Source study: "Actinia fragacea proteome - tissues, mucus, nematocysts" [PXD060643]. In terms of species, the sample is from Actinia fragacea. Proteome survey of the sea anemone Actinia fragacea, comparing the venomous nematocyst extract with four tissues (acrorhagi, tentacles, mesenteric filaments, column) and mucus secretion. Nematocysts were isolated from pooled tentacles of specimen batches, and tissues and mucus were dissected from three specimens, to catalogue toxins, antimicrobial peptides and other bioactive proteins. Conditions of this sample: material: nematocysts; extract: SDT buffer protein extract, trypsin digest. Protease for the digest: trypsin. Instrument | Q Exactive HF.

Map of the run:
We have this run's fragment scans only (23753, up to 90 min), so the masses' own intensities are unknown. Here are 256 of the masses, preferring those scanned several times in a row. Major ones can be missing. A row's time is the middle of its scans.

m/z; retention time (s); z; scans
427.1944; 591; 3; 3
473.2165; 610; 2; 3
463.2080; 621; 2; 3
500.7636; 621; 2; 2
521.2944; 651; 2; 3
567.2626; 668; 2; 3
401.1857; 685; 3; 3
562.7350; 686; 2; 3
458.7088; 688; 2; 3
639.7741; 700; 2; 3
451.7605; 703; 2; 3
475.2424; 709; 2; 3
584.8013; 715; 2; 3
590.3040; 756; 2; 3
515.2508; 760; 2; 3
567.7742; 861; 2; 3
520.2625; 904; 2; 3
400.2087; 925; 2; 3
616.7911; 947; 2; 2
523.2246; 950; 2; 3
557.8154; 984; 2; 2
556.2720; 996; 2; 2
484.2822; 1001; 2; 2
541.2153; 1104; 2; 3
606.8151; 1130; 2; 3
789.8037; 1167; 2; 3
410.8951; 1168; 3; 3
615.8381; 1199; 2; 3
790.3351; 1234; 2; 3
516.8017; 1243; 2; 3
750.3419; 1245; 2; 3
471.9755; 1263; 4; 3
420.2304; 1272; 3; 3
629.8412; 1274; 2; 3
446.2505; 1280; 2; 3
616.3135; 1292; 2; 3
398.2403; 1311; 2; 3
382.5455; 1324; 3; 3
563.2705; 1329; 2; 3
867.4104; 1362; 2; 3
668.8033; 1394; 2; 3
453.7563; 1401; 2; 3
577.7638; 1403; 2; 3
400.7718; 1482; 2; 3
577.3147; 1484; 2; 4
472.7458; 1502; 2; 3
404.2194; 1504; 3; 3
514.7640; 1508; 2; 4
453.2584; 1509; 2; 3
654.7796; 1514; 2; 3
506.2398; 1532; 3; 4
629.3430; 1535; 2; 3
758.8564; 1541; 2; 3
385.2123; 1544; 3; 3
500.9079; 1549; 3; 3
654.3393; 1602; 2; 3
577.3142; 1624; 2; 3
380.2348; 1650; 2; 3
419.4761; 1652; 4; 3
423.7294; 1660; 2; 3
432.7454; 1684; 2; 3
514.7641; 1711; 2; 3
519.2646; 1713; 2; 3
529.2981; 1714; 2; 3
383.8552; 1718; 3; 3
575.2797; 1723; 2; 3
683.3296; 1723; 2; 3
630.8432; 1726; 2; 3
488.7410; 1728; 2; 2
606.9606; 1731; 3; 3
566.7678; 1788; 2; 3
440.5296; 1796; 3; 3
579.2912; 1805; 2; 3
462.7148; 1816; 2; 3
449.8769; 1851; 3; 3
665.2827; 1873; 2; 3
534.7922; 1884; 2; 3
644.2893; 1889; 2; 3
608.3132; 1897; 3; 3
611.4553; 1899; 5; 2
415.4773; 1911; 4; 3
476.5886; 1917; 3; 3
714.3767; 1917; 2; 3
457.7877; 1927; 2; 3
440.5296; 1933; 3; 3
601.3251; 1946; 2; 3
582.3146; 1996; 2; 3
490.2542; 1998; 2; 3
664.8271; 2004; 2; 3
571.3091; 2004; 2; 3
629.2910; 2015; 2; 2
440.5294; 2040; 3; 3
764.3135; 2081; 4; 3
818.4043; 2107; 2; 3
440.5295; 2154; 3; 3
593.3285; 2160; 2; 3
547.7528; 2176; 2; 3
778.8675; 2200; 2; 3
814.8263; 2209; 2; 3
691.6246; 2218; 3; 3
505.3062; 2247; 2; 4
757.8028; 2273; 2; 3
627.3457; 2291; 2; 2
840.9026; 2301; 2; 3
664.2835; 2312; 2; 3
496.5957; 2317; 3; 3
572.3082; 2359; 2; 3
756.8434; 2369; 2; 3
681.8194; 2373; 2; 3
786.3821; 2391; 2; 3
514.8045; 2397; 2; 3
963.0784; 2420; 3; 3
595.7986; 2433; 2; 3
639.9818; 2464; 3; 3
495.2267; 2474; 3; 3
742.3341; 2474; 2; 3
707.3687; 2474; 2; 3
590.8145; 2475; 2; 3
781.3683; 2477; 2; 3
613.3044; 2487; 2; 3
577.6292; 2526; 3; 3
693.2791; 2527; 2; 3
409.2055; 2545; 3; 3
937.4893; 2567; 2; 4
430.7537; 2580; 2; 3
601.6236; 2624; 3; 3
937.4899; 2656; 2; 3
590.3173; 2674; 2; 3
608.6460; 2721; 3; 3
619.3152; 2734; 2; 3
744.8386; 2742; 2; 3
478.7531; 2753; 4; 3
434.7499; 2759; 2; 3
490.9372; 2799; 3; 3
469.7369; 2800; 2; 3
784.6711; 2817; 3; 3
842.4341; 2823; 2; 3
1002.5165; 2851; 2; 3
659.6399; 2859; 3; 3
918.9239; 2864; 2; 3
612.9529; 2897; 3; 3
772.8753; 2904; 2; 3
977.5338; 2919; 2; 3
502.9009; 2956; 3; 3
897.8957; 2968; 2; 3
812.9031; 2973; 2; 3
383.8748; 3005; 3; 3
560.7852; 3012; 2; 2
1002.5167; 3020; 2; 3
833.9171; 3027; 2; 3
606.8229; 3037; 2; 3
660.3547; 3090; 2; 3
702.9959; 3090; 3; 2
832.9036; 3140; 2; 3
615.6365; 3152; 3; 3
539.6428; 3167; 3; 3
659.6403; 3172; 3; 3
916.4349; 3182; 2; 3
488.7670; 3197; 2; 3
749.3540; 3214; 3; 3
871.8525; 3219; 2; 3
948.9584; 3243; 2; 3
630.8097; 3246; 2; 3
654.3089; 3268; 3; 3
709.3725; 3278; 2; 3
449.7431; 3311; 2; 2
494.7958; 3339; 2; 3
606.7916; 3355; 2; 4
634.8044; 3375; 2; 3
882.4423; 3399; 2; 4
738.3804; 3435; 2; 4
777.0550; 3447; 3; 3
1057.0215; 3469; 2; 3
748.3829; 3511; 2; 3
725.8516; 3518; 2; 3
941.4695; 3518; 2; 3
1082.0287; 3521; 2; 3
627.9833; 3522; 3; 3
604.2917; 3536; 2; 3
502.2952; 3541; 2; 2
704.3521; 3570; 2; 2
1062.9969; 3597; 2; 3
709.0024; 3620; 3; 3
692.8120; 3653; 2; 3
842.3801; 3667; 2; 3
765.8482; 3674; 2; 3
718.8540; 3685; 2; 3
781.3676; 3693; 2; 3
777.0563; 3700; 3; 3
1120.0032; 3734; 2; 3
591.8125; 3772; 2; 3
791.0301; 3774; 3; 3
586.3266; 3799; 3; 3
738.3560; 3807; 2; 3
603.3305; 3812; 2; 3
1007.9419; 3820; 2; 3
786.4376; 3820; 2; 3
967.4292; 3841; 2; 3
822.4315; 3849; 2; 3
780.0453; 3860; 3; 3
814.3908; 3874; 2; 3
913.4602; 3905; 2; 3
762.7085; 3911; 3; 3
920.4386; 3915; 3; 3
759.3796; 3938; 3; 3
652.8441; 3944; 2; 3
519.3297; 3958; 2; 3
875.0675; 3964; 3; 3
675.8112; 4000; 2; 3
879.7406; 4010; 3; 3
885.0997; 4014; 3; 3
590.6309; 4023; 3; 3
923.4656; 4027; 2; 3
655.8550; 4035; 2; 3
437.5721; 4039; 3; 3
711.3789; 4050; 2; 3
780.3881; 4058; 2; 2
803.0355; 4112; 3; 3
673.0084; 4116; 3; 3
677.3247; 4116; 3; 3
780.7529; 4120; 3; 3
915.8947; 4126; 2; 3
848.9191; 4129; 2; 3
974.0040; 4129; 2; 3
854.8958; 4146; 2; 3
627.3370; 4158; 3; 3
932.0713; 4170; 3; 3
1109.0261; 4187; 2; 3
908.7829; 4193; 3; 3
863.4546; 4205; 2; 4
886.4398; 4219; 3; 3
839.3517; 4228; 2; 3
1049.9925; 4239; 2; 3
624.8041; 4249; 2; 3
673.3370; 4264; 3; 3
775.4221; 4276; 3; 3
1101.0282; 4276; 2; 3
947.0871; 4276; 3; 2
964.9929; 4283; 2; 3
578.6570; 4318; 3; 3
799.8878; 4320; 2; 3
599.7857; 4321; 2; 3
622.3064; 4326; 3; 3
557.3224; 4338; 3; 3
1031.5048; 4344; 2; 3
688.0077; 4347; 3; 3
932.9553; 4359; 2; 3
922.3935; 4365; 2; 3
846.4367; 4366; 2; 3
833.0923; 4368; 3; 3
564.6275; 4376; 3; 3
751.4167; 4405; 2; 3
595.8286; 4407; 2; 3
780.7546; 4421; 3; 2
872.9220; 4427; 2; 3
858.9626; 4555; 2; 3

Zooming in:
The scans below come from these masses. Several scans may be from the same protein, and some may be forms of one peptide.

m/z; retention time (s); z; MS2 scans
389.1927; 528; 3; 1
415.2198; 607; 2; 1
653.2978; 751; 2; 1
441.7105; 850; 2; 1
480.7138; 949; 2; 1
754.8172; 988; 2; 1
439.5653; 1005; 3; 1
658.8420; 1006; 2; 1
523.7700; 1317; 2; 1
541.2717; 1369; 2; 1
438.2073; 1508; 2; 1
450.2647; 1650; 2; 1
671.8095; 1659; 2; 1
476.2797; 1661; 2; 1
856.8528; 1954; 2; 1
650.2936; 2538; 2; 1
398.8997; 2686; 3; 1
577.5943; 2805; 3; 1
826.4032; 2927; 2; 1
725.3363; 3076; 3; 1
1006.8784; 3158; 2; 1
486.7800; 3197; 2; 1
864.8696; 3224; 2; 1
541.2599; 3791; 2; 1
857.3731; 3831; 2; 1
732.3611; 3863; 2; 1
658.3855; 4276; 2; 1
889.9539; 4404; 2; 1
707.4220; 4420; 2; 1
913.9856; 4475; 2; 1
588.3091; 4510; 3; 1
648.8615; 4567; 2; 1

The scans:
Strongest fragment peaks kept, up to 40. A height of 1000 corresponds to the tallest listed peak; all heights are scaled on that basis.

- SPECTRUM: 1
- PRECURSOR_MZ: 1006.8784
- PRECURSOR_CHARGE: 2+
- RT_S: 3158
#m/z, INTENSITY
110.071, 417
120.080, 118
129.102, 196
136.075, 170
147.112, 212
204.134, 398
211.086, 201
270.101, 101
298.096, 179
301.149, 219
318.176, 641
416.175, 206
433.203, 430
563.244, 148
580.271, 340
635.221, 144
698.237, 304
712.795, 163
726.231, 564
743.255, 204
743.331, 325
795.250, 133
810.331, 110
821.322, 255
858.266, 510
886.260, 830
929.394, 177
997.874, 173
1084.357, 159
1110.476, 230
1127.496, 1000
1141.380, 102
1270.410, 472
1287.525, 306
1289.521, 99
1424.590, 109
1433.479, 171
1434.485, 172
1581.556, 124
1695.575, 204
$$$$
Fragment ions: y1 (147.11), y2 (204.13), y3 (318.18), y4 (433.20), y5 (580.27), y6 (743.33), y8 (929.39), y10 (1127.50), y11 (1287.53), y12 (1424.59), y12 2+ (712.80), y14 2+ (821.32), b6 (726.23), b7 (886.26), b9 (1084.36), b10 (1141.38), b11 (1270.41), b12 (1433.48), b14 (1695.58), y1-H2O (129.10), y3-NH3 (301.15), y4-NH3 (416.18), y5-NH3 (563.24), y10-NH3 (1110.48), a6 (698.24), a7 (858.27), p-H2O 2+ (997.87), int. C(cam)H-CO (270.10), int. C(cam)H (298.10), imm(H) (110.07), imm(F) (120.08), imm(Y) (136.08), b12 13C (1434.49)
Hits:
- C(pyrocam)LDGC(cam)HC(cam)PTGEYFDNGK [likely]
Protein: Mucin-5AC-like (LOC116293413, A0A6P8HLS4, Actinia tenebrosa), if the peptide is right

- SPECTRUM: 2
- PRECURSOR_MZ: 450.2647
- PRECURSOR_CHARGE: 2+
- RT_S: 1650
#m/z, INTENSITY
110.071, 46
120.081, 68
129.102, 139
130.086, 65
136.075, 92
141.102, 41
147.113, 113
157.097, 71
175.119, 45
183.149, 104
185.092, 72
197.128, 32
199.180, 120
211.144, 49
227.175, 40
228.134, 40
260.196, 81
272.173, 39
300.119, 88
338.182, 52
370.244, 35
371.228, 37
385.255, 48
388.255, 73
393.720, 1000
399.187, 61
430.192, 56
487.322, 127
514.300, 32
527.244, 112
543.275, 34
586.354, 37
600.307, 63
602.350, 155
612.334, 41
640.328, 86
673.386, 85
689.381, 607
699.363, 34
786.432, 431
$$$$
Fragment ions: y1 (147.11), y2 (260.20), y3 (388.26), y4 (487.32), y5 (602.35), y6 (689.38), y7 (786.43), y7 2+ (393.72), b2 (211.14), b6 (640.33), y1-H2O (129.10), y1-NH3 (130.09), y3-H2O (370.24), y3-NH3 (371.23), a2 (183.15), a6 (612.33), int. PS-CO (157.10), int. PS (185.09), int. VQ (228.13), int. PSD (300.12), int. PSDV (399.19), int. SDVQ (430.19), int. PSDVQ (527.24)
Hits:
- IPSDVQLK [confident]
Protein: Multiple C2 and transmembrane domain-containing protein 1-like isoform X1 (LOC116295532, A0A6P8HV89, Actinia tenebrosa)

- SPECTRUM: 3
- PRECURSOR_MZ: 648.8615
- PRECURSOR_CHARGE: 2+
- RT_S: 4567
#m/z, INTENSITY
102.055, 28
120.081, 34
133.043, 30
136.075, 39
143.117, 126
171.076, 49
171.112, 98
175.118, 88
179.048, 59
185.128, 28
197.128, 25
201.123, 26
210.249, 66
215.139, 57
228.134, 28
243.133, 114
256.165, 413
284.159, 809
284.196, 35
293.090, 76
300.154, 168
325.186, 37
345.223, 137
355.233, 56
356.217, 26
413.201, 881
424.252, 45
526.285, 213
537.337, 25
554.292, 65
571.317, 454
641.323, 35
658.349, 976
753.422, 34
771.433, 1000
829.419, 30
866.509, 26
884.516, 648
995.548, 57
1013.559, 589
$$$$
Fragment ions: y1 (175.12), y3 (345.22), y5 (571.32), y6 (658.35), y7 (771.43), y8 (884.52), y9 (1013.56), b2 (171.08), b3 (284.16), b4 (413.20), b5 (526.29), y5-NH3 (554.29), y6-NH3 (641.32), y7-H2O (753.42), y8-H2O (866.51), y9-H2O (995.55), a3 (256.17), int. GL-CO (143.12), int. GL (171.11), int. LS (201.12), int. LE-CO (215.14), int. LE (243.13), int. GLE (300.15), int. LEI (356.22), imm(E) (102.06)
Hits:
- (ac)-AGLEILSPEGLR [confident]
Protein: Putative exosome complex component RRP41 (LOC116304484, A0A6P8ISD4, Actinia tenebrosa)

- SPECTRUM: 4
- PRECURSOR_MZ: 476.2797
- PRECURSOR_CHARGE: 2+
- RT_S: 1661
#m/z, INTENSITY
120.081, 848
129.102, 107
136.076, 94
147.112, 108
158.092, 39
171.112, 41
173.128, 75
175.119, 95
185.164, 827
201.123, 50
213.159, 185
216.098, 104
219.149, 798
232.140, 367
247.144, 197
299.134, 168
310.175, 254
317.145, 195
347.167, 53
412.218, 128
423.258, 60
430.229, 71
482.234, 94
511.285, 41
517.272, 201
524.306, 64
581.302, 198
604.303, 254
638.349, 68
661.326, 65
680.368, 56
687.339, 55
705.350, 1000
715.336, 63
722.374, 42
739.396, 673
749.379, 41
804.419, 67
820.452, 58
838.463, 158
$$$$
Fragment ions: y1 (147.11), y2 (310.18), y3 (423.26), y4 (524.31), y5 (638.35), y6 (739.40), y7 (838.46), b2 (213.16), y1-H2O (129.10), y6-NH3 (722.37), y7-H2O (820.45), b5-H2O (511.29), a2 (185.16), int. TNT-H2O (299.13), int. TNT (317.15), int. TNTI (430.23), imm(Y) (136.08)
Hits:
- LVTNTIYK [confident]
Protein: Multiple C2 and transmembrane domain-containing protein 1-like isoform X1 (LOC116295532, A0A6P8HV89, Actinia tenebrosa)
Probable second peptide in the scan: FVTSGIDGR (2+, m/z 476.25): y1 (175.12), y2 (232.14), b2 (247.14), y3 (347.17), y5 (517.27), y6 (604.30), y7 (705.35), y8 (804.42)

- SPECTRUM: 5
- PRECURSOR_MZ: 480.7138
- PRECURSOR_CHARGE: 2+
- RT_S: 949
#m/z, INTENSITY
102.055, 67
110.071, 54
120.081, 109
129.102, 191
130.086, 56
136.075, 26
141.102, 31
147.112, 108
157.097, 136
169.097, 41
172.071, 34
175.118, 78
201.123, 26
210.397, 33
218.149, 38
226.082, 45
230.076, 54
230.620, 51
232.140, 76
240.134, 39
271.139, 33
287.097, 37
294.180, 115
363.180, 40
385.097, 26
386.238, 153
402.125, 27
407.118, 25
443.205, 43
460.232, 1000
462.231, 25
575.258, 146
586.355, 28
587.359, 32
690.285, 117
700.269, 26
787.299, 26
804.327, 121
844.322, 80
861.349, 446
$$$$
Fragment ions: y1 (175.12), y2 (232.14), y3 (363.18), y4 (460.23), y4 2+ (230.62), y5 (575.26), y6 (690.29), y7 (804.33), y8 (861.35), b2 (157.10), b3 (271.14), y4-NH3 (443.21), y7-NH3 (787.30), y8-NH3 (844.32), a2 (129.10), int. GN (172.07), int. ND (230.08), int. GND (287.10), int. GNDD (402.13)
Hits:
- VGNDDPMGR [confident]
Protein: Multiple C2 and transmembrane domain-containing protein 1-like isoform X1 (LOC116295532, A0A6P8HV89, Actinia tenebrosa)

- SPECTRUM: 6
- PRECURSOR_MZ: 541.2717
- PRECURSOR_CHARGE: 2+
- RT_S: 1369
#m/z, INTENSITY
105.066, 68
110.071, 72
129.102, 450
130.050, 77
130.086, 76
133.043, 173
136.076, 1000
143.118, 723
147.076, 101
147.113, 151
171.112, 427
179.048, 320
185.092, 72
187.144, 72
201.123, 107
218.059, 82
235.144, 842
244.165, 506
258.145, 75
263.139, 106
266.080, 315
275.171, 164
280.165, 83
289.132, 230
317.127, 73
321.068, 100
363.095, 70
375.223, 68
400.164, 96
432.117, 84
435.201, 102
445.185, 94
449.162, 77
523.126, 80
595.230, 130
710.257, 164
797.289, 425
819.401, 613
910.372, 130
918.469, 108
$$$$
Fragment ions: y1 (147.11), y3 (375.22), y7 (819.40), y8 (918.47), b2 (263.14), y1-H2O (129.10), y1-NH3 (130.09), y2-H2O (258.15), a2 (235.14), int. VGC(cam) (317.13), int. GC(cam)VQ (445.19), imm(C(cam)) (133.04), imm(Y) (136.08)
Hits:
- YVGC(cam)VQVEK [confident]
Protein: SHC-transforming protein 1-like (LOC116299283, A0A6P8I717, Actinia tenebrosa)

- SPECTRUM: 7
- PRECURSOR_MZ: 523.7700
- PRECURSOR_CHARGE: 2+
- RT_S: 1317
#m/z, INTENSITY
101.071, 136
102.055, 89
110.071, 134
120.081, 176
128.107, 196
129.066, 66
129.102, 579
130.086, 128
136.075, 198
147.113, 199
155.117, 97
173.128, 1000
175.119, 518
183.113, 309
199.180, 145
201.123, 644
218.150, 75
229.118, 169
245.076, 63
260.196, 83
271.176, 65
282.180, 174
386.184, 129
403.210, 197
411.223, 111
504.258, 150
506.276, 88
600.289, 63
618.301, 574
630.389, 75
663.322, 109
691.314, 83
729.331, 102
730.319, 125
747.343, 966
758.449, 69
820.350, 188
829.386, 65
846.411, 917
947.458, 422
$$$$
Fragment ions: y1 (175.12), y5 (691.31), y6 (820.35), a2 (199.18), imm(Q) (101.07), imm(E) (102.06)
Hits:
- LIEQQMER [possible]
- TVVNHFSDK [unlikely]
Protein: CCR4-NOT transcription complex subunit 3 (LOC116302054, A0A6P8IJM8, Actinia tenebrosa), if the peptide is right

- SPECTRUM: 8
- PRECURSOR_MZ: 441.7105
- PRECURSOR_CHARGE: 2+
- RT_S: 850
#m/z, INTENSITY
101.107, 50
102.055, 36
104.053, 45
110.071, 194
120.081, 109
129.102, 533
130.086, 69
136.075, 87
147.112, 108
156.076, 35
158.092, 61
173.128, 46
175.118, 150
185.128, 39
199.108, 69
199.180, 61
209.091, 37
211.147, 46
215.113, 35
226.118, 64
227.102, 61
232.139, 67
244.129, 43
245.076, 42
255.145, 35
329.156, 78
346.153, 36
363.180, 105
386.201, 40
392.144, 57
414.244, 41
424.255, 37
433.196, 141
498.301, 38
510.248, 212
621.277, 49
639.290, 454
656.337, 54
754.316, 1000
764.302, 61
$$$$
Fragment ions: y1 (175.12), y2 (232.14), y3 (363.18), y4 (510.25), y5 (639.29), y6 (754.32), b2 (244.13), y1-NH3 (158.09), y2-NH3 (215.11), y3-NH3 (346.15), y5-H2O (621.28), b2-H2O (226.12), b2-NH3 (227.10), a1 (101.11), p-NH3 2+ (433.20), int. DE (245.08), int. DEF (392.14), imm(E) (102.06), imm(M) (104.05), imm(F) (120.08)
Hits:
- KDEFMGR [confident]
Protein: Multiple C2 and transmembrane domain-containing protein 1-like isoform X1 (LOC116295532, A0A6P8HV89, Actinia tenebrosa)

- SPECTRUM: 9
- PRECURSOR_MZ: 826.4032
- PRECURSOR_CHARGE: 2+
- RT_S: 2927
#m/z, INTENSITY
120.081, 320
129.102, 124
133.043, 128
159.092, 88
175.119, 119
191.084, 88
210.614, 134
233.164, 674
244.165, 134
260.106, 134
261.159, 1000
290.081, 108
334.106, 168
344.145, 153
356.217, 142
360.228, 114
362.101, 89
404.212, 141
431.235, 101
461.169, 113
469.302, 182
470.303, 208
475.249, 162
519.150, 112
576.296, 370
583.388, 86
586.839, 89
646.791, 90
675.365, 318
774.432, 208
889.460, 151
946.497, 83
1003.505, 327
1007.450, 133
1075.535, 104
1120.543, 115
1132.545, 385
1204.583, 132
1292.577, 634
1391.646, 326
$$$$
Fragment ions: y4 (404.21), y5 (475.25), y6 (576.30), y7 (675.37), y8 (774.43), y9 (889.46), y10 (1003.51), y11 (1132.55), y12 (1292.58), y12 2+ (646.79), y13 (1391.65), b2 (261.16), b3 (360.23), y1-H2O (129.10), a2 (233.16), int. VC(cam) (260.11), int. C(cam)E (290.08), int. C(cam)END (519.15), imm(F) (120.08), imm(C(cam)) (133.04)
Hits:
- LFVC(cam)ENDVVTADAAK [confident]
Protein: Nucleoredoxin (LOC116296867, A0A6P8HWQ9, Actinia tenebrosa)

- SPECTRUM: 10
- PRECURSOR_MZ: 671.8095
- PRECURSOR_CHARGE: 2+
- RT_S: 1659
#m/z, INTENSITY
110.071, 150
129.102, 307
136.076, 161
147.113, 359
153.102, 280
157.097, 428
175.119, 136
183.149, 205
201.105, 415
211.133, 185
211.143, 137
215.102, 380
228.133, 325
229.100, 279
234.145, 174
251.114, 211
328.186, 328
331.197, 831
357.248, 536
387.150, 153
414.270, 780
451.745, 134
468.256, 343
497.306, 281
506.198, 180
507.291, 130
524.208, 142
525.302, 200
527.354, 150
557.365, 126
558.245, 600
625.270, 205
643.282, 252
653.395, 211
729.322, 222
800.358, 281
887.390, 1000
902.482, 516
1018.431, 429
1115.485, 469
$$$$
Fragment ions: y1 (147.11), y6 (729.32), y7 (800.36), y8 (887.39), y9 (1018.43), y10 (1115.49), y10 2+ (558.25), b2 (157.10), b3 (228.13), y5-NH3 (625.27), a2 (129.10), imm(Y) (136.08)
Hits:
- VGAPMSASYC(cam)ATK [confident]
Protein: Dehydrogenase/reductase SDR family member 7-like (LOC116306361, A0A6P8J2H5, Actinia tenebrosa)

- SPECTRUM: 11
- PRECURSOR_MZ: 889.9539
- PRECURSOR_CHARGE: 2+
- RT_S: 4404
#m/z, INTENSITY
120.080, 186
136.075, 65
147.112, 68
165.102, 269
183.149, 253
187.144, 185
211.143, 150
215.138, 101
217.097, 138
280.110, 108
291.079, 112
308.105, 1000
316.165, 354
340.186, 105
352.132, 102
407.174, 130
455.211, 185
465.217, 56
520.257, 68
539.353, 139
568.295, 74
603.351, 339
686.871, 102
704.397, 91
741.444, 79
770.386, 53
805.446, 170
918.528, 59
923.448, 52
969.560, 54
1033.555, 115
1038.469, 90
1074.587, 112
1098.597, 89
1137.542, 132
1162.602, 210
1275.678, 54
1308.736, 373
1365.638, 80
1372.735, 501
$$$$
Fragment ions: y1 (147.11), y5 (603.35), y6 (704.40), y7 (805.45), y8 (918.53), y9 (1033.56), y10 (1162.60), y11 (1275.68), y12 (1372.74), y12 2+ (686.87), b2 (308.11), b3 (407.17), y5-CH4SO (539.35), y7-CH4SO (741.44), y9-CH4SO (969.56), y10-CH4SO (1098.60), y12-CH4SO (1308.74), a2 (280.11), int. PI-CO (183.15), int. IT-CO (187.14), int. PI (211.14), int. IT (215.14), int. PIE (340.19), int. PIED (455.21), int. PIEDI (568.30), imm(F) (120.08)
Hits:
- FC(cam)VPIEDITTPM(ox)VLK [confident]
Protein: Multiple C2 and transmembrane domain-containing protein 1-like isoform X1 (LOC116295532, A0A6P8HV89, Actinia tenebrosa)

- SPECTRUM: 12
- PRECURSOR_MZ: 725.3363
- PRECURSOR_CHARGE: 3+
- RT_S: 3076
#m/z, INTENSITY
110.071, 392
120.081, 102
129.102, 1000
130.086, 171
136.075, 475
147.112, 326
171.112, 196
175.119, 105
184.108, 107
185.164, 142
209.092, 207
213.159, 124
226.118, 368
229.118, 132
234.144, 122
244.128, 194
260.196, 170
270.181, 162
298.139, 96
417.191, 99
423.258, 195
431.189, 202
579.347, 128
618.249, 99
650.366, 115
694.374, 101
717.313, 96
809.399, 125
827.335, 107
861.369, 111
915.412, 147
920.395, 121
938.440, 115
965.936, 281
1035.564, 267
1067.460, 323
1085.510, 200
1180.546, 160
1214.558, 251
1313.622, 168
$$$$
Fragment ions: y1 (147.11), y2 (260.20), y3 (423.26), y5 (579.35), y6 (694.37), y7 (809.40), y8 (938.44), y9 (1085.51), y10 (1214.56), y11 (1313.62), y15 2+ (915.41), y16 2+ (965.94), b2 (244.13), b7 (861.37), b7 2+ (431.19), y1-H2O (129.10), y1-NH3 (130.09), b2-H2O (226.12), int. VE (229.12), imm(H) (110.07), imm(F) (120.08), imm(Y) (136.08)
Hits:
- DKTDTYHVEFEDDGVYLK [confident]
Protein: Multiple C2 and transmembrane domain-containing protein 1-like isoform X1 (LOC116295532, A0A6P8HV89, Actinia tenebrosa)

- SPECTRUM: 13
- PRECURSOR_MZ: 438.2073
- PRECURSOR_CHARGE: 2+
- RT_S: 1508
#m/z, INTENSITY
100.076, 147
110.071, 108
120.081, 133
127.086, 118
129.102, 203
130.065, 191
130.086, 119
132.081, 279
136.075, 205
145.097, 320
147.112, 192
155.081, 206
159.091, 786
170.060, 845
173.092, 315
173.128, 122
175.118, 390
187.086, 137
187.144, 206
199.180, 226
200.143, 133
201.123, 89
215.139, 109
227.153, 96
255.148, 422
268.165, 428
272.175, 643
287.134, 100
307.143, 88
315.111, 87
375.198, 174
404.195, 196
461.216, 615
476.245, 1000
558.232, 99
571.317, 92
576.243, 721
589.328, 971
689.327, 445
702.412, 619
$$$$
Fragment ions: y1 (147.11), y2 (307.14), y3 (404.20), y4 (461.22), y5 (576.24), y6 (689.33), y1-H2O (129.10), y1-NH3 (130.09), y5-H2O (558.23), a2 (272.18), int. GPC(cam) (315.11), imm(W) (159.09)
Hits:
- WIDGPC(cam)K [confident]
Protein: GPI-anchored protein pfl2 (LOC116288024, A0A6P8H562, Actinia tenebrosa)
Probable second peptide in the scan: ATLLTAER (2+, m/z 437.75): b2 (173.09), y1 (175.12), y3 (375.20), y4 (476.25), y5 (589.33), y6 (702.41)

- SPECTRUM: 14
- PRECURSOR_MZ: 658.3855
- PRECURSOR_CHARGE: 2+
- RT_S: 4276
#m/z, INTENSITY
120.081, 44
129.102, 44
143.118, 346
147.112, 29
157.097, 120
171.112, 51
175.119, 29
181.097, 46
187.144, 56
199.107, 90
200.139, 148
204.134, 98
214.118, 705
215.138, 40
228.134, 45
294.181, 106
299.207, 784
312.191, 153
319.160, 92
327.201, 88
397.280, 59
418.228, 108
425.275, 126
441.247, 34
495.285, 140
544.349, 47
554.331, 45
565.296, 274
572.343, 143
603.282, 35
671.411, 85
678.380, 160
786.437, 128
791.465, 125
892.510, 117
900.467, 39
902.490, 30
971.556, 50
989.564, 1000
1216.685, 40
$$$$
Fragment ions: y1 (147.11), y2 (204.13), y3 (319.16), y4 (418.23), y5 (565.30), y6 (678.38), y7 (791.47), y8 (892.51), y9 (989.56), y9 2+ (495.29), y12 (1216.69), b2 (157.10), b3 (214.12), b4 (327.20), y9-H2O (971.56), a2 (129.10), a4 (299.21), int. GI-CO (143.12), int. GI (171.11), int. PT-H2O (181.10), int. TL-CO (187.14), int. PT (199.11), int. TL (215.14), int. GGI (228.13), int. IPT-H2O (294.18), int. IPT (312.19), int. IPTL (425.28), int. PTLIF (572.34), int. PTLIFV (671.41), imm(F) (120.08)
Hits:
- VGGIPTLIFVDGK [confident]
Protein: Nucleoredoxin (LOC116296867, A0A6P8HWQ9, Actinia tenebrosa)

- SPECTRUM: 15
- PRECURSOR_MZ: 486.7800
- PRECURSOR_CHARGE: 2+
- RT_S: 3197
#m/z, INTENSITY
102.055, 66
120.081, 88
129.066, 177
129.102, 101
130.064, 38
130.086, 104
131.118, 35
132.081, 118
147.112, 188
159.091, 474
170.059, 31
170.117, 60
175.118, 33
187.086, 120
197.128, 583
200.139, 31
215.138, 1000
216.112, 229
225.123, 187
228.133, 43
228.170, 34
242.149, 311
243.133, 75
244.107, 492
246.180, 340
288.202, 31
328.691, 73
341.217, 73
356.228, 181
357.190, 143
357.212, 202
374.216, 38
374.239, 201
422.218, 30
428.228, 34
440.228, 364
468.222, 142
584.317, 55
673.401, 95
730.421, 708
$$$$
Fragment ions: y1 (147.11), y2 (246.18), y3 (374.24), y5 (673.40), y6 (730.42), b2 (243.13), y1-H2O (129.10), y1-NH3 (130.09), y2-H2O (228.17), y3-H2O (356.23), y3-NH3 (357.21), y5-NH3 2+ (328.69), b2-H2O (225.12), b4-H2O (468.22), a1 (102.06), a2 (215.14), int. QV-CO (200.14), int. GW-CO (216.11), int. QV (228.13), int. LQ (242.15), int. GW (244.11), int. LQV (341.22), int. IGW (357.19), int. WLQ (428.23), imm(W) (159.09)
Hits:
- EIGWLQVK [confident]
Protein: Multiple C2 and transmembrane domain-containing protein 1-like isoform X1 (LOC116295532, A0A6P8HV89, Actinia tenebrosa)

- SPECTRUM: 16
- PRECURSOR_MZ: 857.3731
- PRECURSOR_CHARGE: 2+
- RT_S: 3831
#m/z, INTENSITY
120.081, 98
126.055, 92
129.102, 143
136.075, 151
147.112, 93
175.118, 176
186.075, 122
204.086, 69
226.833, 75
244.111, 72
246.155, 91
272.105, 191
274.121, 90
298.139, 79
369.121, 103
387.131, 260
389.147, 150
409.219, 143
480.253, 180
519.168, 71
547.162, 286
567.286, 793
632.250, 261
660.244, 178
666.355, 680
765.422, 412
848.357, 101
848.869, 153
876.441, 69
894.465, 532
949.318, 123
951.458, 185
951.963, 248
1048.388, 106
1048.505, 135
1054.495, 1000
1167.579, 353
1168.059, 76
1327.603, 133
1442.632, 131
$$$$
Fragment ions: y1 (175.12), y2 (246.16), y3 (409.22), y4 (480.25), y5 (567.29), y6 (666.36), y7 (765.42), y8 (894.47), y9 (1054.50), y10 (1167.58), y11 (1327.60), y12 (1442.63), b2 (272.11), b3 (387.13), b4 (547.16), b5 (660.24), b7 (949.32), b8 (1048.39), b3-H2O (369.12), a2 (244.11), a4 (519.17), a5 (632.25), p-H2O 2+ (848.36), int. C(cam)L (274.12), int. DC(cam)L (389.15), imm(Y) (136.08)
Hits:
- C(pyrocam)KDC(cam)LC(cam)EVVSAYAR [likely]
Protein: Mucin-5AC-like (LOC116293413, A0A6P8HLS4, Actinia tenebrosa), if the peptide is right

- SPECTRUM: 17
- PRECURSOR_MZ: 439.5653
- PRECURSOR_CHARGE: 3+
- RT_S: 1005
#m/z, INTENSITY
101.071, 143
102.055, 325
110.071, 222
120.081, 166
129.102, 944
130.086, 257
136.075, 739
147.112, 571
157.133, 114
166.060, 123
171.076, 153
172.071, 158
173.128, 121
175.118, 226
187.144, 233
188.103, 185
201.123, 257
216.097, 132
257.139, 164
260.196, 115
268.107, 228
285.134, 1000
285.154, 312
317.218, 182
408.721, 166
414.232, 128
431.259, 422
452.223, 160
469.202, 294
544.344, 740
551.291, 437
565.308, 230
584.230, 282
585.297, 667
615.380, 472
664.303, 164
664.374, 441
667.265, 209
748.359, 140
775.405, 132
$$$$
Fragment ions: y1 (147.11), y2 (260.20), y3 (317.22), y4 (431.26), y5 (544.34), y6 (615.38), y1-H2O (129.10), y1-NH3 (130.09), y4-NH3 (414.23), b5-NH3 (469.20), b6-NH3 (584.23), a1 (101.07), int. LNG (285.15)
Hits:
- QGKGDDTALNGIK [confident]
Protein: Vitelline membrane outer layer protein 1-like isoform X1 (LOC116292775, A0A6P8HHY5, Actinia tenebrosa)

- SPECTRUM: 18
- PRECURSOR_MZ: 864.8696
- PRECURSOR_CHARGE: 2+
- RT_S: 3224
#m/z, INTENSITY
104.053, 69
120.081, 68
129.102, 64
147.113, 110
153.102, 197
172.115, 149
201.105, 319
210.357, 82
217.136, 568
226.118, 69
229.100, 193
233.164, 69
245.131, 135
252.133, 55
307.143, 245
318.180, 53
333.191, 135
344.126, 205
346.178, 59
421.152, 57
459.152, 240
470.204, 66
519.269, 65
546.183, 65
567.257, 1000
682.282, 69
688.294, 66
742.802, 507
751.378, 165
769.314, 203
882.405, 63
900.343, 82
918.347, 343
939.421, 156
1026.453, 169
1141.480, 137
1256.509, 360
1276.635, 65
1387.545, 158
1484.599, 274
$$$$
Fragment ions: y1 (147.11), y2 (307.14), y3 (470.20), y4 (567.26), y5 (682.28), y6 (769.31), y7 (882.41), y8 (939.42), y9 (1026.45), y10 (1141.48), y11 (1256.51), y12 (1387.55), y13 (1484.60), y13 2+ (742.80), b2 (245.13), y1-H2O (129.10), a2 (217.14), int. PM-CO (201.11), int. PM (229.10), int. PMD (344.13), int. PYC(cam) (421.15), int. PMDD (459.15), int. PMDDS (546.18), imm(M) (104.05)
Hits:
- MIPMDDSGLSDPYC(cam)K [confident]
Protein: Multiple C2 and transmembrane domain-containing protein 1-like isoform X1 (LOC116295532, A0A6P8HV89, Actinia tenebrosa)

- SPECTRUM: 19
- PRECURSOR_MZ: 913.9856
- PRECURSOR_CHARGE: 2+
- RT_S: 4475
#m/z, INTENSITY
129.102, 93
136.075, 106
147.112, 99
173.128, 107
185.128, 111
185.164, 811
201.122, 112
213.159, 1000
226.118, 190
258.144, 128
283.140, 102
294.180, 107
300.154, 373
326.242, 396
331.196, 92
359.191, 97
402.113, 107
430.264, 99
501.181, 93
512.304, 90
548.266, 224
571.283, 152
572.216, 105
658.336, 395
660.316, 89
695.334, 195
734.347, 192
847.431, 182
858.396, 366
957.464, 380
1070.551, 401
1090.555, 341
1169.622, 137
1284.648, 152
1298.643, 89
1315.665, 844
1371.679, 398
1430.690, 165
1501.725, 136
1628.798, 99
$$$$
Fragment ions: y1 (147.11), y2 (294.18), y4 (571.28), y5 (734.35), y6 (847.43), y9 (1090.56), y11 (1315.67), y11 2+ (658.34), y12 (1430.69), y13 (1501.73), b2 (213.16), b3 (326.24), b5 (512.30), y1-H2O (129.10), y11-NH3 (1298.64), a2 (185.16), int. LA (185.13), int. PQ (226.12), int. PQG (283.14), int. LAD (300.15), imm(Y) (136.08)
Hits:
- VILADPQGSVLYNYFK [confident]
Protein: Cysteine synthase 1 (LOC116306710, A0A6P8J5B4, Actinia tenebrosa)
Probable second peptide in the scan: VTSGLSDVIVYFSADQK (2+, m/z 914.96): b2 (201.12), y5 (548.27), b7 (660.32), y6 (695.33), y7 (858.40), y8 (957.46), y9 (1070.55), y10 (1169.62), y11 (1284.65), y12 (1371.68)

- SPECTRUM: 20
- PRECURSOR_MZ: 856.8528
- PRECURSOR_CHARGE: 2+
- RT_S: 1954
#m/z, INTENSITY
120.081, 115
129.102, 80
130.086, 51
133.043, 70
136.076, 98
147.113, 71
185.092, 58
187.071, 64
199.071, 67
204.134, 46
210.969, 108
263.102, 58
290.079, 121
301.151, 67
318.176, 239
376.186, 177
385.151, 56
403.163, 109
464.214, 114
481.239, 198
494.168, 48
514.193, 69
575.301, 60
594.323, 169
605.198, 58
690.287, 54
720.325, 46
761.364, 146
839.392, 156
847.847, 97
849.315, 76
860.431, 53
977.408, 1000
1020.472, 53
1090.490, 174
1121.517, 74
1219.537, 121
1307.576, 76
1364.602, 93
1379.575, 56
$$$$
Fragment ions: y1 (147.11), y5 (720.33), y7 (977.41), y8 (1090.49), y9 (1219.54), y10 (1379.58), y10 2+ (690.29), b2 (187.07), b4 (494.17), y1-H2O (129.10), y1-NH3 (130.09), b5-H2O (605.20), p-H2O 2+ (847.85), int. C(cam)E (290.08), int. C(cam)EL-H2O (385.15), int. C(cam)EL (403.16), imm(F) (120.08), imm(C(cam)) (133.04)
Hits:
- EGFC(cam)ELPC(cam)C(cam)RPC(cam)K [confident]
Protein: Mucin-5AC-like (LOC116293413, A0A6P8HLS4, Actinia tenebrosa)

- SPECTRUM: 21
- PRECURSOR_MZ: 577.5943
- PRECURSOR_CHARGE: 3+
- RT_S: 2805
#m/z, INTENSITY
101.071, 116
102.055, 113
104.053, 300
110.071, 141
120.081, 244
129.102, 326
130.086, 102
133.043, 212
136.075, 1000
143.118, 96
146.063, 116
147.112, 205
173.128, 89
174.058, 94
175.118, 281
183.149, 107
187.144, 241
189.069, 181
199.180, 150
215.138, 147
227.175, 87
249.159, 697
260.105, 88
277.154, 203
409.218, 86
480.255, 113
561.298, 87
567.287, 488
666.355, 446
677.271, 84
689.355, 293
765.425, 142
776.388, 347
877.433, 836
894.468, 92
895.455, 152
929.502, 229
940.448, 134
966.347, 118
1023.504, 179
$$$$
Fragment ions: y1 (175.12), y3 (409.22), y4 (480.26), y5 (567.29), y6 (666.36), y7 (765.43), y8 (894.47), b5 (677.27), b7 (966.35), y8-NH3 (877.43), a1 (133.04), imm(E) (102.06), imm(Y) (136.08)
Hits:
- C(cam)KDC(cam)LC(cam)EVVSAYAR [confident]
Protein: Mucin-5AC-like (LOC116293413, A0A6P8HLS4, Actinia tenebrosa)

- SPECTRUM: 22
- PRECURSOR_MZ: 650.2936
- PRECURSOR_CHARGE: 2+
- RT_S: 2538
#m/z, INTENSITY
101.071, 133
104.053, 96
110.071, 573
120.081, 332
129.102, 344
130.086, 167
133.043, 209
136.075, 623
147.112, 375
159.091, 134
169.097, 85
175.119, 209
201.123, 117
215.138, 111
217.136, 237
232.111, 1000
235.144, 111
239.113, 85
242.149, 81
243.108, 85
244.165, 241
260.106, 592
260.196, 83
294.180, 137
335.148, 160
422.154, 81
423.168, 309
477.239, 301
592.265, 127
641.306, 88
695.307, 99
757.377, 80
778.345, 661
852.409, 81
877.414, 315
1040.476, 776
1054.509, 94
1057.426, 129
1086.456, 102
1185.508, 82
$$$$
Fragment ions: y1 (175.12), y4 (477.24), y5 (592.27), y6 (778.35), y7 (877.41), y8 (1040.48), b2 (260.11), b3 (423.17), a1 (133.04), a2 (232.11), imm(Y) (136.08), imm(W) (159.09)
Hits:
- C(cam)VYVWDTNSR [confident]
Protein: U5 small nuclear ribonucleoprotein 40 kDa protein (LOC116302590, A0A6P8IN37, Actinia tenebrosa)

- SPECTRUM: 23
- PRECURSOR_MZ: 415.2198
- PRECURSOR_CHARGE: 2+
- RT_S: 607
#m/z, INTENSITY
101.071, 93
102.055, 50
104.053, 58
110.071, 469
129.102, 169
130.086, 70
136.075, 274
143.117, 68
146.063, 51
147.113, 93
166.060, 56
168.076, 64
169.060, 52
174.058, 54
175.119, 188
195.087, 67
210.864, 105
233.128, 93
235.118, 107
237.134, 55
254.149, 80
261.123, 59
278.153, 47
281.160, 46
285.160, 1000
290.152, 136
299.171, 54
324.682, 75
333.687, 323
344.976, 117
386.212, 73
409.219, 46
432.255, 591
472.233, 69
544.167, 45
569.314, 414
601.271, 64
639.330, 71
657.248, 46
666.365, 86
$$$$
Fragment ions: y1 (175.12), y4 (432.26), y5 (569.31), y5 2+ (285.16), y6 (666.37), y6 2+ (333.69), b2 (261.12), y6-H2O 2+ (324.68), a2 (233.13), int. HG (195.09), int. PH (235.12), imm(H) (110.07), imm(Y) (136.08)
Hits:
- YPHGSIR [probable]
Protein: Mucin-5AC-like (LOC116293413, A0A6P8HLS4, Actinia tenebrosa)

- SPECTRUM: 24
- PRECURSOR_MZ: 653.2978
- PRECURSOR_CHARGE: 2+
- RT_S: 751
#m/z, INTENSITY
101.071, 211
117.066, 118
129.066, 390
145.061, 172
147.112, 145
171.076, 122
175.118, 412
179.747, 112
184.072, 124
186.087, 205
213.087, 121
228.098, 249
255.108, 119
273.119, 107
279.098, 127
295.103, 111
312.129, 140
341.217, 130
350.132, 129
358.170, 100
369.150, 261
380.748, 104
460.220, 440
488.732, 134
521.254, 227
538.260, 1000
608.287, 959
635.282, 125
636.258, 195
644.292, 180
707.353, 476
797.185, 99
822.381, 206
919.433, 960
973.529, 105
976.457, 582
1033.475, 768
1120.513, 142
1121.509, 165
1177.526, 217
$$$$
Fragment ions: none
Hits: unknown

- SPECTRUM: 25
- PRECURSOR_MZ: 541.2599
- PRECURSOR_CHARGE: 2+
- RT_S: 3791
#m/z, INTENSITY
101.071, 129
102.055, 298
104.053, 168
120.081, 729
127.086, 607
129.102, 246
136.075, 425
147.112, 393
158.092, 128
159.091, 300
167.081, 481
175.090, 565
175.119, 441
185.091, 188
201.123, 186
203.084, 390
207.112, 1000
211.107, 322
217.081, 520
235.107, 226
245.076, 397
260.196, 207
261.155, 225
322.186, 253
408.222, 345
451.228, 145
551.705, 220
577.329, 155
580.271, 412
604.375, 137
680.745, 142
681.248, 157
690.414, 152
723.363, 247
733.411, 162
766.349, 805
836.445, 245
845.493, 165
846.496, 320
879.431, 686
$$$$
Fragment ions: y1 (175.12), y2 (322.19), y3 (451.23), y4 (580.27), y5 (766.35), y6 (879.43), b2 (203.08), y1-NH3 (158.09), a2 (175.09), imm(E) (102.06), imm(M) (104.05), imm(F) (120.08), imm(W) (159.09)
Hits:
- AMLWEEFR [confident]
Protein: Proline dehydrogenase (LOC116286778, A0A6P8H8X3, Actinia tenebrosa)

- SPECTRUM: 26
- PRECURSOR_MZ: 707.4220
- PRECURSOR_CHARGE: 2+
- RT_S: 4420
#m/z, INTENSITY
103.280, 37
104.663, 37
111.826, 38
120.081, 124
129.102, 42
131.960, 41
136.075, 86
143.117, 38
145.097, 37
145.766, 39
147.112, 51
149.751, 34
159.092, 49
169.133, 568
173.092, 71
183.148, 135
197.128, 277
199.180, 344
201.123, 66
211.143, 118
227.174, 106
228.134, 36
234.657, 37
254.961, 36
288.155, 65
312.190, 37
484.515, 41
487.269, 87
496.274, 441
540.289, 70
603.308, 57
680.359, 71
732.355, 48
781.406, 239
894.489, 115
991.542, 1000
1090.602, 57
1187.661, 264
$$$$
Fragment ions: y1 (147.11), y6 (680.36), y7 (781.41), y8 (894.49), y9 (991.54), y9 2+ (496.27), y10 (1090.60), y11 (1187.66), b2 (227.17), y1-H2O (129.10), y9-H2O 2+ (487.27), a2 (199.18), int. PV-CO (169.13), int. IP-CO (183.15), int. PV (197.13), int. IP (211.14), int. PIT (312.19), int. PITGFS (603.31), imm(F) (120.08)
Hits:
- LIPVPITGFSELK [confident]
Protein: 54 kDa nucleoporin (LOC116304998, A0A6P8IUE5, Actinia tenebrosa)

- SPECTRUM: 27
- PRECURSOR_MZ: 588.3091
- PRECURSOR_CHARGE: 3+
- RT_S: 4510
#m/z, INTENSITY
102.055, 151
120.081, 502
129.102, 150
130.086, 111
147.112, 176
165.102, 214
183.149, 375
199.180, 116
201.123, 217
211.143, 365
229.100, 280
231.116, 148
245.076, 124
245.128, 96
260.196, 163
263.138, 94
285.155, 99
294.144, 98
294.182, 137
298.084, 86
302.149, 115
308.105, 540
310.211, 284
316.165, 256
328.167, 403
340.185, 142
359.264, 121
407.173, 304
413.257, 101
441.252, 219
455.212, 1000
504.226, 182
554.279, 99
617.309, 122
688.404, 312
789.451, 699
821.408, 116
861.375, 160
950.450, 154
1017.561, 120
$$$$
Compared with scan 11, the neutral mass is about 15.99 Da lighter. The peaks in common include that scan's b2, b3 and y1. Moved by the same mass: that scan's y6 to 688.40, y7 to 789.45, y9 to 1017.56.
Fragment ions: y1 (147.11), y2 (260.20), y3 (359.26), y5 2+ (294.18), y6 (688.40), y7 (789.45), y9 (1017.56), b2 (308.11), b3 (407.17), b4 (504.23), b5 (617.31), b7 (861.38), y1-H2O (129.10), y1-NH3 (130.09), int. VPI (310.21), int. PMV (328.17), int. PIE (340.19), int. PMVL (441.25), int. PIED (455.21), imm(E) (102.06), imm(F) (120.08)
Hits:
- FC(cam)VPIEDITTPMVLK [confident]
Protein: Multiple C2 and transmembrane domain-containing protein 1-like isoform X1 (LOC116295532, A0A6P8HV89, Actinia tenebrosa)

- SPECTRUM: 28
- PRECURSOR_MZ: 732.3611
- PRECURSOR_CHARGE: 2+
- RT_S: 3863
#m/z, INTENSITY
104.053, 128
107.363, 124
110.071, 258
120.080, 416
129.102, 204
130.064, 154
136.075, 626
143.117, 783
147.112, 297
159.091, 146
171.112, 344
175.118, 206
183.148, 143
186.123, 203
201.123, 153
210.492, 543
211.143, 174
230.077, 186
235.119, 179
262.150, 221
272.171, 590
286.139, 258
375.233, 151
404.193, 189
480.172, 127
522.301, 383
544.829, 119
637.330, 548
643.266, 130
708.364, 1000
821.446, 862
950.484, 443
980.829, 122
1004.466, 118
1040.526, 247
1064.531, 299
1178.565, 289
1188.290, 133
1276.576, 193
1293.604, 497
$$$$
Fragment ions: y1 (175.12), y2 (262.15), y3 (375.23), y4 (522.30), y5 (637.33), y6 (708.36), y7 (821.45), y8 (950.48), y9 (1064.53), y10 (1178.57), y11 (1293.60), b2 (171.11), b3 (286.14), b6 (643.27), y11-NH3 (1276.58), a2 (143.12), int. LS (201.12), int. DN (230.08), imm(F) (120.08)
Hits:
- AVDNNELADFLSR [confident]
Protein: Multiple C2 and transmembrane domain-containing protein 1-like isoform X1 (LOC116295532, A0A6P8HV89, Actinia tenebrosa)

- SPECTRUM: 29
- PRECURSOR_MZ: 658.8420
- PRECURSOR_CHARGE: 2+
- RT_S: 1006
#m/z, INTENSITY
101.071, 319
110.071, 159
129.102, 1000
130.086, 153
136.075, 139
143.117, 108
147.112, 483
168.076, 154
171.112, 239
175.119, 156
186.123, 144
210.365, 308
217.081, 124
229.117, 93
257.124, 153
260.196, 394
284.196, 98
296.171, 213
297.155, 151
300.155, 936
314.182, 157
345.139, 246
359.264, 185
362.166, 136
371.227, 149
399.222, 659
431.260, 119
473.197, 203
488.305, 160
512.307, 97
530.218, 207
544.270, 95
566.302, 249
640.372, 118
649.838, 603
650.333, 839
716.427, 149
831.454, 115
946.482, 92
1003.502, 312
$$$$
The same neutral mass as scan 17, in a different charge state and at about the same time. Recurring here: scan 17's y1, y2 and y4.
Fragment ions: y1 (147.11), y2 (260.20), y4 (431.26), y7 (716.43), y8 (831.45), y9 (946.48), y10 (1003.50), y11 2+ (566.30), b3 (314.18), y1-H2O (129.10), y1-NH3 (130.09), b2-H2O (168.08), b3-H2O (296.17), b3-NH3 (297.16), a1 (101.07), p-H2O 2+ (649.84), p-NH3 2+ (650.33), int. GI-CO (143.12), int. GI (171.11), int. GK (186.12), int. DT (217.08)
Hits:
- QGKGDDTALNGIK [confident]
Protein: Vitelline membrane outer layer protein 1-like isoform X1 (LOC116292775, A0A6P8HHY5, Actinia tenebrosa)

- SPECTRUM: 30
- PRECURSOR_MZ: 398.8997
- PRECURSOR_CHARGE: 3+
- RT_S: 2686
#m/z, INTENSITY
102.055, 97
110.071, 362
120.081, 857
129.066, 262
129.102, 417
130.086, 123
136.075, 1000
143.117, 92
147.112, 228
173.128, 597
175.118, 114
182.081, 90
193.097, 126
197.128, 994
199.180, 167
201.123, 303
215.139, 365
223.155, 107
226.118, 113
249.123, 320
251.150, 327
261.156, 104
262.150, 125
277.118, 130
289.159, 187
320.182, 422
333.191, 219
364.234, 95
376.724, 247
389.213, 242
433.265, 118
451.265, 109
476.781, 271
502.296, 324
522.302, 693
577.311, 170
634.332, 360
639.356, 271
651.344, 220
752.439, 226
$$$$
Fragment ions: y1 (147.11), y2 (261.16), y4 (389.21), y5 (502.30), y6 (639.36), y6 2+ (320.18), y7 (752.44), y7 2+ (376.72), y8 2+ (433.27), y9 2+ (476.78), y1-H2O (129.10), y1-NH3 (130.09), a1 (102.06), a2 (215.14), int. LLH (364.23), int. SLLH (451.27), imm(H) (110.07)
Hits:
- EISLLHLGANK [confident]
Protein: Probable serine/threonine-protein kinase samkC (LOC116293472, A0A6P8HVU1, Actinia tenebrosa)

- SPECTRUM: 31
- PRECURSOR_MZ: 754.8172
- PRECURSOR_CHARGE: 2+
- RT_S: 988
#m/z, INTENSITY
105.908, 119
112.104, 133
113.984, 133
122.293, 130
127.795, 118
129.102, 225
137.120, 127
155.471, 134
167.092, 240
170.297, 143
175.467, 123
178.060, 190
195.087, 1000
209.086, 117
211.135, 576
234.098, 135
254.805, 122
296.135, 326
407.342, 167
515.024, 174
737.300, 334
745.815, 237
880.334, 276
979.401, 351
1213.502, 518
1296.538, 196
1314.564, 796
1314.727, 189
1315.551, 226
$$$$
Fragment ions: y7 (880.33), y8 (979.40), y10 (1213.50), y11 (1314.56), b2 (195.09), b3 (296.14), y11-H2O (1296.54), a2 (167.09), p-H2O 2+ (745.82)
Hits:
- GHTSFVNSC(cam)C(cam)PSR [probable]
Protein: U5 small nuclear ribonucleoprotein 40 kDa protein (LOC116302590, A0A6P8IN37, Actinia tenebrosa)

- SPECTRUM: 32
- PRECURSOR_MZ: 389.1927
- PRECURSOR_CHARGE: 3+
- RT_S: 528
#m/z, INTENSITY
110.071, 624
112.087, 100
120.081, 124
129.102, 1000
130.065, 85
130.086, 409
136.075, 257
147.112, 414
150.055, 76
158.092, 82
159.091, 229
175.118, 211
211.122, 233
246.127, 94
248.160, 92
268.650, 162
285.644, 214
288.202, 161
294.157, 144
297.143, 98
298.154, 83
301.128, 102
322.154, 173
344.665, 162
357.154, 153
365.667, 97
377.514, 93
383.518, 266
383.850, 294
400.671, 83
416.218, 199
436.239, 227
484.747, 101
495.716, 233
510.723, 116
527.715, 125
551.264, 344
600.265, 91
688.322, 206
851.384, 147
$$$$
Fragment ions: y1 (147.11), y2 (248.16), y4 (436.24), y5 (551.26), y6 (688.32), y6 2+ (344.67), y7 (851.38), b2 2+ (158.09), b5 2+ (365.67), y1-H2O (129.10), y1-NH3 (130.09), y8-NH3 2+ (510.72), b2-NH3 (298.15), b5-NH3 2+ (357.15), b6-NH3 2+ (400.67), p-NH3 3+ (383.52), int. YH (301.13), imm(H) (110.07), imm(Y) (136.08), imm(W) (159.09), p-NH3 3+ 13C (383.85)
Hits:
- KWYHDSTTK [confident]
Protein: Mucin-5AC-like (LOC116293413, A0A6P8HLS4, Actinia tenebrosa)

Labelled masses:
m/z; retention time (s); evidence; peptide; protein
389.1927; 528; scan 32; KWYHDSTTK; Mucin-5AC-like (A0A6P8HLS4)
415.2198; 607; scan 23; YPHGSIR; Mucin-5AC-like (A0A6P8HLS4)
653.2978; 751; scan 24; unknown; -
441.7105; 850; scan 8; KDEFMGR; Multiple C2 and transmembrane domain-containing protein 1-like isoform X1 (A0A6P8HV89)
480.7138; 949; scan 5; VGNDDPMGR; Multiple C2 and transmembrane domain-containing protein 1-like isoform X1 (A0A6P8HV89)
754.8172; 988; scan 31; GHTSFVNSC(cam)C(cam)PSR; U5 small nuclear ribonucleoprotein 40 kDa protein (A0A6P8IN37)
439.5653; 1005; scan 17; QGKGDDTALNGIK; Vitelline membrane outer layer protein 1-like isoform X1 (A0A6P8HHY5)
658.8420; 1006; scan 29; QGKGDDTALNGIK; Vitelline membrane outer layer protein 1-like isoform X1 (A0A6P8HHY5)
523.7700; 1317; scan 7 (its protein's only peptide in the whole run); LIEQQMER (uncertain); CCR4-NOT transcription complex subunit 3 (A0A6P8IJM8), if the peptide is right (rests on one peptide)
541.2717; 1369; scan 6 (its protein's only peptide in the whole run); YVGC(cam)VQVEK; SHC-transforming protein 1-like (A0A6P8I717) (rests on one peptide)
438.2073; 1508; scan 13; WIDGPC(cam)K; GPI-anchored protein pfl2 (A0A6P8H562)
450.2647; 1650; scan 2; IPSDVQLK; Multiple C2 and transmembrane domain-containing protein 1-like isoform X1 (A0A6P8HV89)
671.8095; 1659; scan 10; VGAPMSASYC(cam)ATK; Dehydrogenase/reductase SDR family member 7-like (A0A6P8J2H5)
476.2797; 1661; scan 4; LVTNTIYK; Multiple C2 and transmembrane domain-containing protein 1-like isoform X1 (A0A6P8HV89)
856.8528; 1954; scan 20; EGFC(cam)ELPC(cam)C(cam)RPC(cam)K; Mucin-5AC-like (A0A6P8HLS4)
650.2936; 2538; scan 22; C(cam)VYVWDTNSR; U5 small nuclear ribonucleoprotein 40 kDa protein (A0A6P8IN37)
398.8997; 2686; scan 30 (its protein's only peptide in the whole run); EISLLHLGANK; Probable serine/threonine-protein kinase samkC (A0A6P8HVU1) (rests on one peptide)
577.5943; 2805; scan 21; C(cam)KDC(cam)LC(cam)EVVSAYAR; Mucin-5AC-like (A0A6P8HLS4)
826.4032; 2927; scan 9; LFVC(cam)ENDVVTADAAK; Nucleoredoxin (A0A6P8HWQ9)
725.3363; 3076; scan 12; DKTDTYHVEFEDDGVYLK; Multiple C2 and transmembrane domain-containing protein 1-like isoform X1 (A0A6P8HV89)
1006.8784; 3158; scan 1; C(pyrocam)LDGC(cam)HC(cam)PTGEYFDNGK (uncertain); Mucin-5AC-like (A0A6P8HLS4), if the peptide is right
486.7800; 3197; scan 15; EIGWLQVK; Multiple C2 and transmembrane domain-containing protein 1-like isoform X1 (A0A6P8HV89)
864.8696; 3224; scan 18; MIPMDDSGLSDPYC(cam)K; Multiple C2 and transmembrane domain-containing protein 1-like isoform X1 (A0A6P8HV89)
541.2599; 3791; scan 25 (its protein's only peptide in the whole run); AMLWEEFR; Proline dehydrogenase (A0A6P8H8X3) (rests on one peptide)
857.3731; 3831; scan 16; C(pyrocam)KDC(cam)LC(cam)EVVSAYAR (uncertain); Mucin-5AC-like (A0A6P8HLS4), if the peptide is right
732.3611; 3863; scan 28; AVDNNELADFLSR; Multiple C2 and transmembrane domain-containing protein 1-like isoform X1 (A0A6P8HV89)
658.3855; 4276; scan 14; VGGIPTLIFVDGK; Nucleoredoxin (A0A6P8HWQ9)
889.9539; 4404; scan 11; FC(cam)VPIEDITTPM(ox)VLK; Multiple C2 and transmembrane domain-containing protein 1-like isoform X1 (A0A6P8HV89)
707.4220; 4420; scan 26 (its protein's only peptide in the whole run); LIPVPITGFSELK; 54 kDa nucleoporin (A0A6P8IUE5) (rests on one peptide)
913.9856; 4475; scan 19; VILADPQGSVLYNYFK; Cysteine synthase 1 (A0A6P8J5B4)
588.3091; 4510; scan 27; FC(cam)VPIEDITTPMVLK; Multiple C2 and transmembrane domain-containing protein 1-like isoform X1 (A0A6P8HV89)
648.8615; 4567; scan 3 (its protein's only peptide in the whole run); (ac)-AGLEILSPEGLR; Putative exosome complex component RRP41 (A0A6P8ISD4) (rests on one peptide)

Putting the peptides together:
- Scans 2, 4, 5, 8, 11, 12, 15, 18, 27 and 28: 9 peptides of Multiple C2 and transmembrane domain-containing protein 1-like isoform X1 (LOC116295532, A0A6P8HV89, Actinia tenebrosa). These scans cover residues 95-112, 151-165, 172-180, 267-281, 329-335, 408-415, 444-451 and 748-768 of its 786 residues.
- Scans 9 and 14: 2 peptides of Nucleoredoxin (LOC116296867, A0A6P8HWQ9, Actinia tenebrosa). These scans cover residues 109-121 and 383-397 of its 414 residues.
- Scans 20, 21, 23 and 32: 4 peptides of Mucin-5AC-like (LOC116293413, A0A6P8HLS4, Actinia tenebrosa). These scans cover residues 484-492, 887-893, 1160-1173 and 1667-1679 of its 1848 residues. Scans 1 and 16 may belong here too.
- Scans 22 and 31: 2 peptides of U5 small nuclear ribonucleoprotein 40 kDa protein (LOC116302590, A0A6P8IN37, Actinia tenebrosa). These scans cover residues 141-153 and 300-309 of its 350 residues.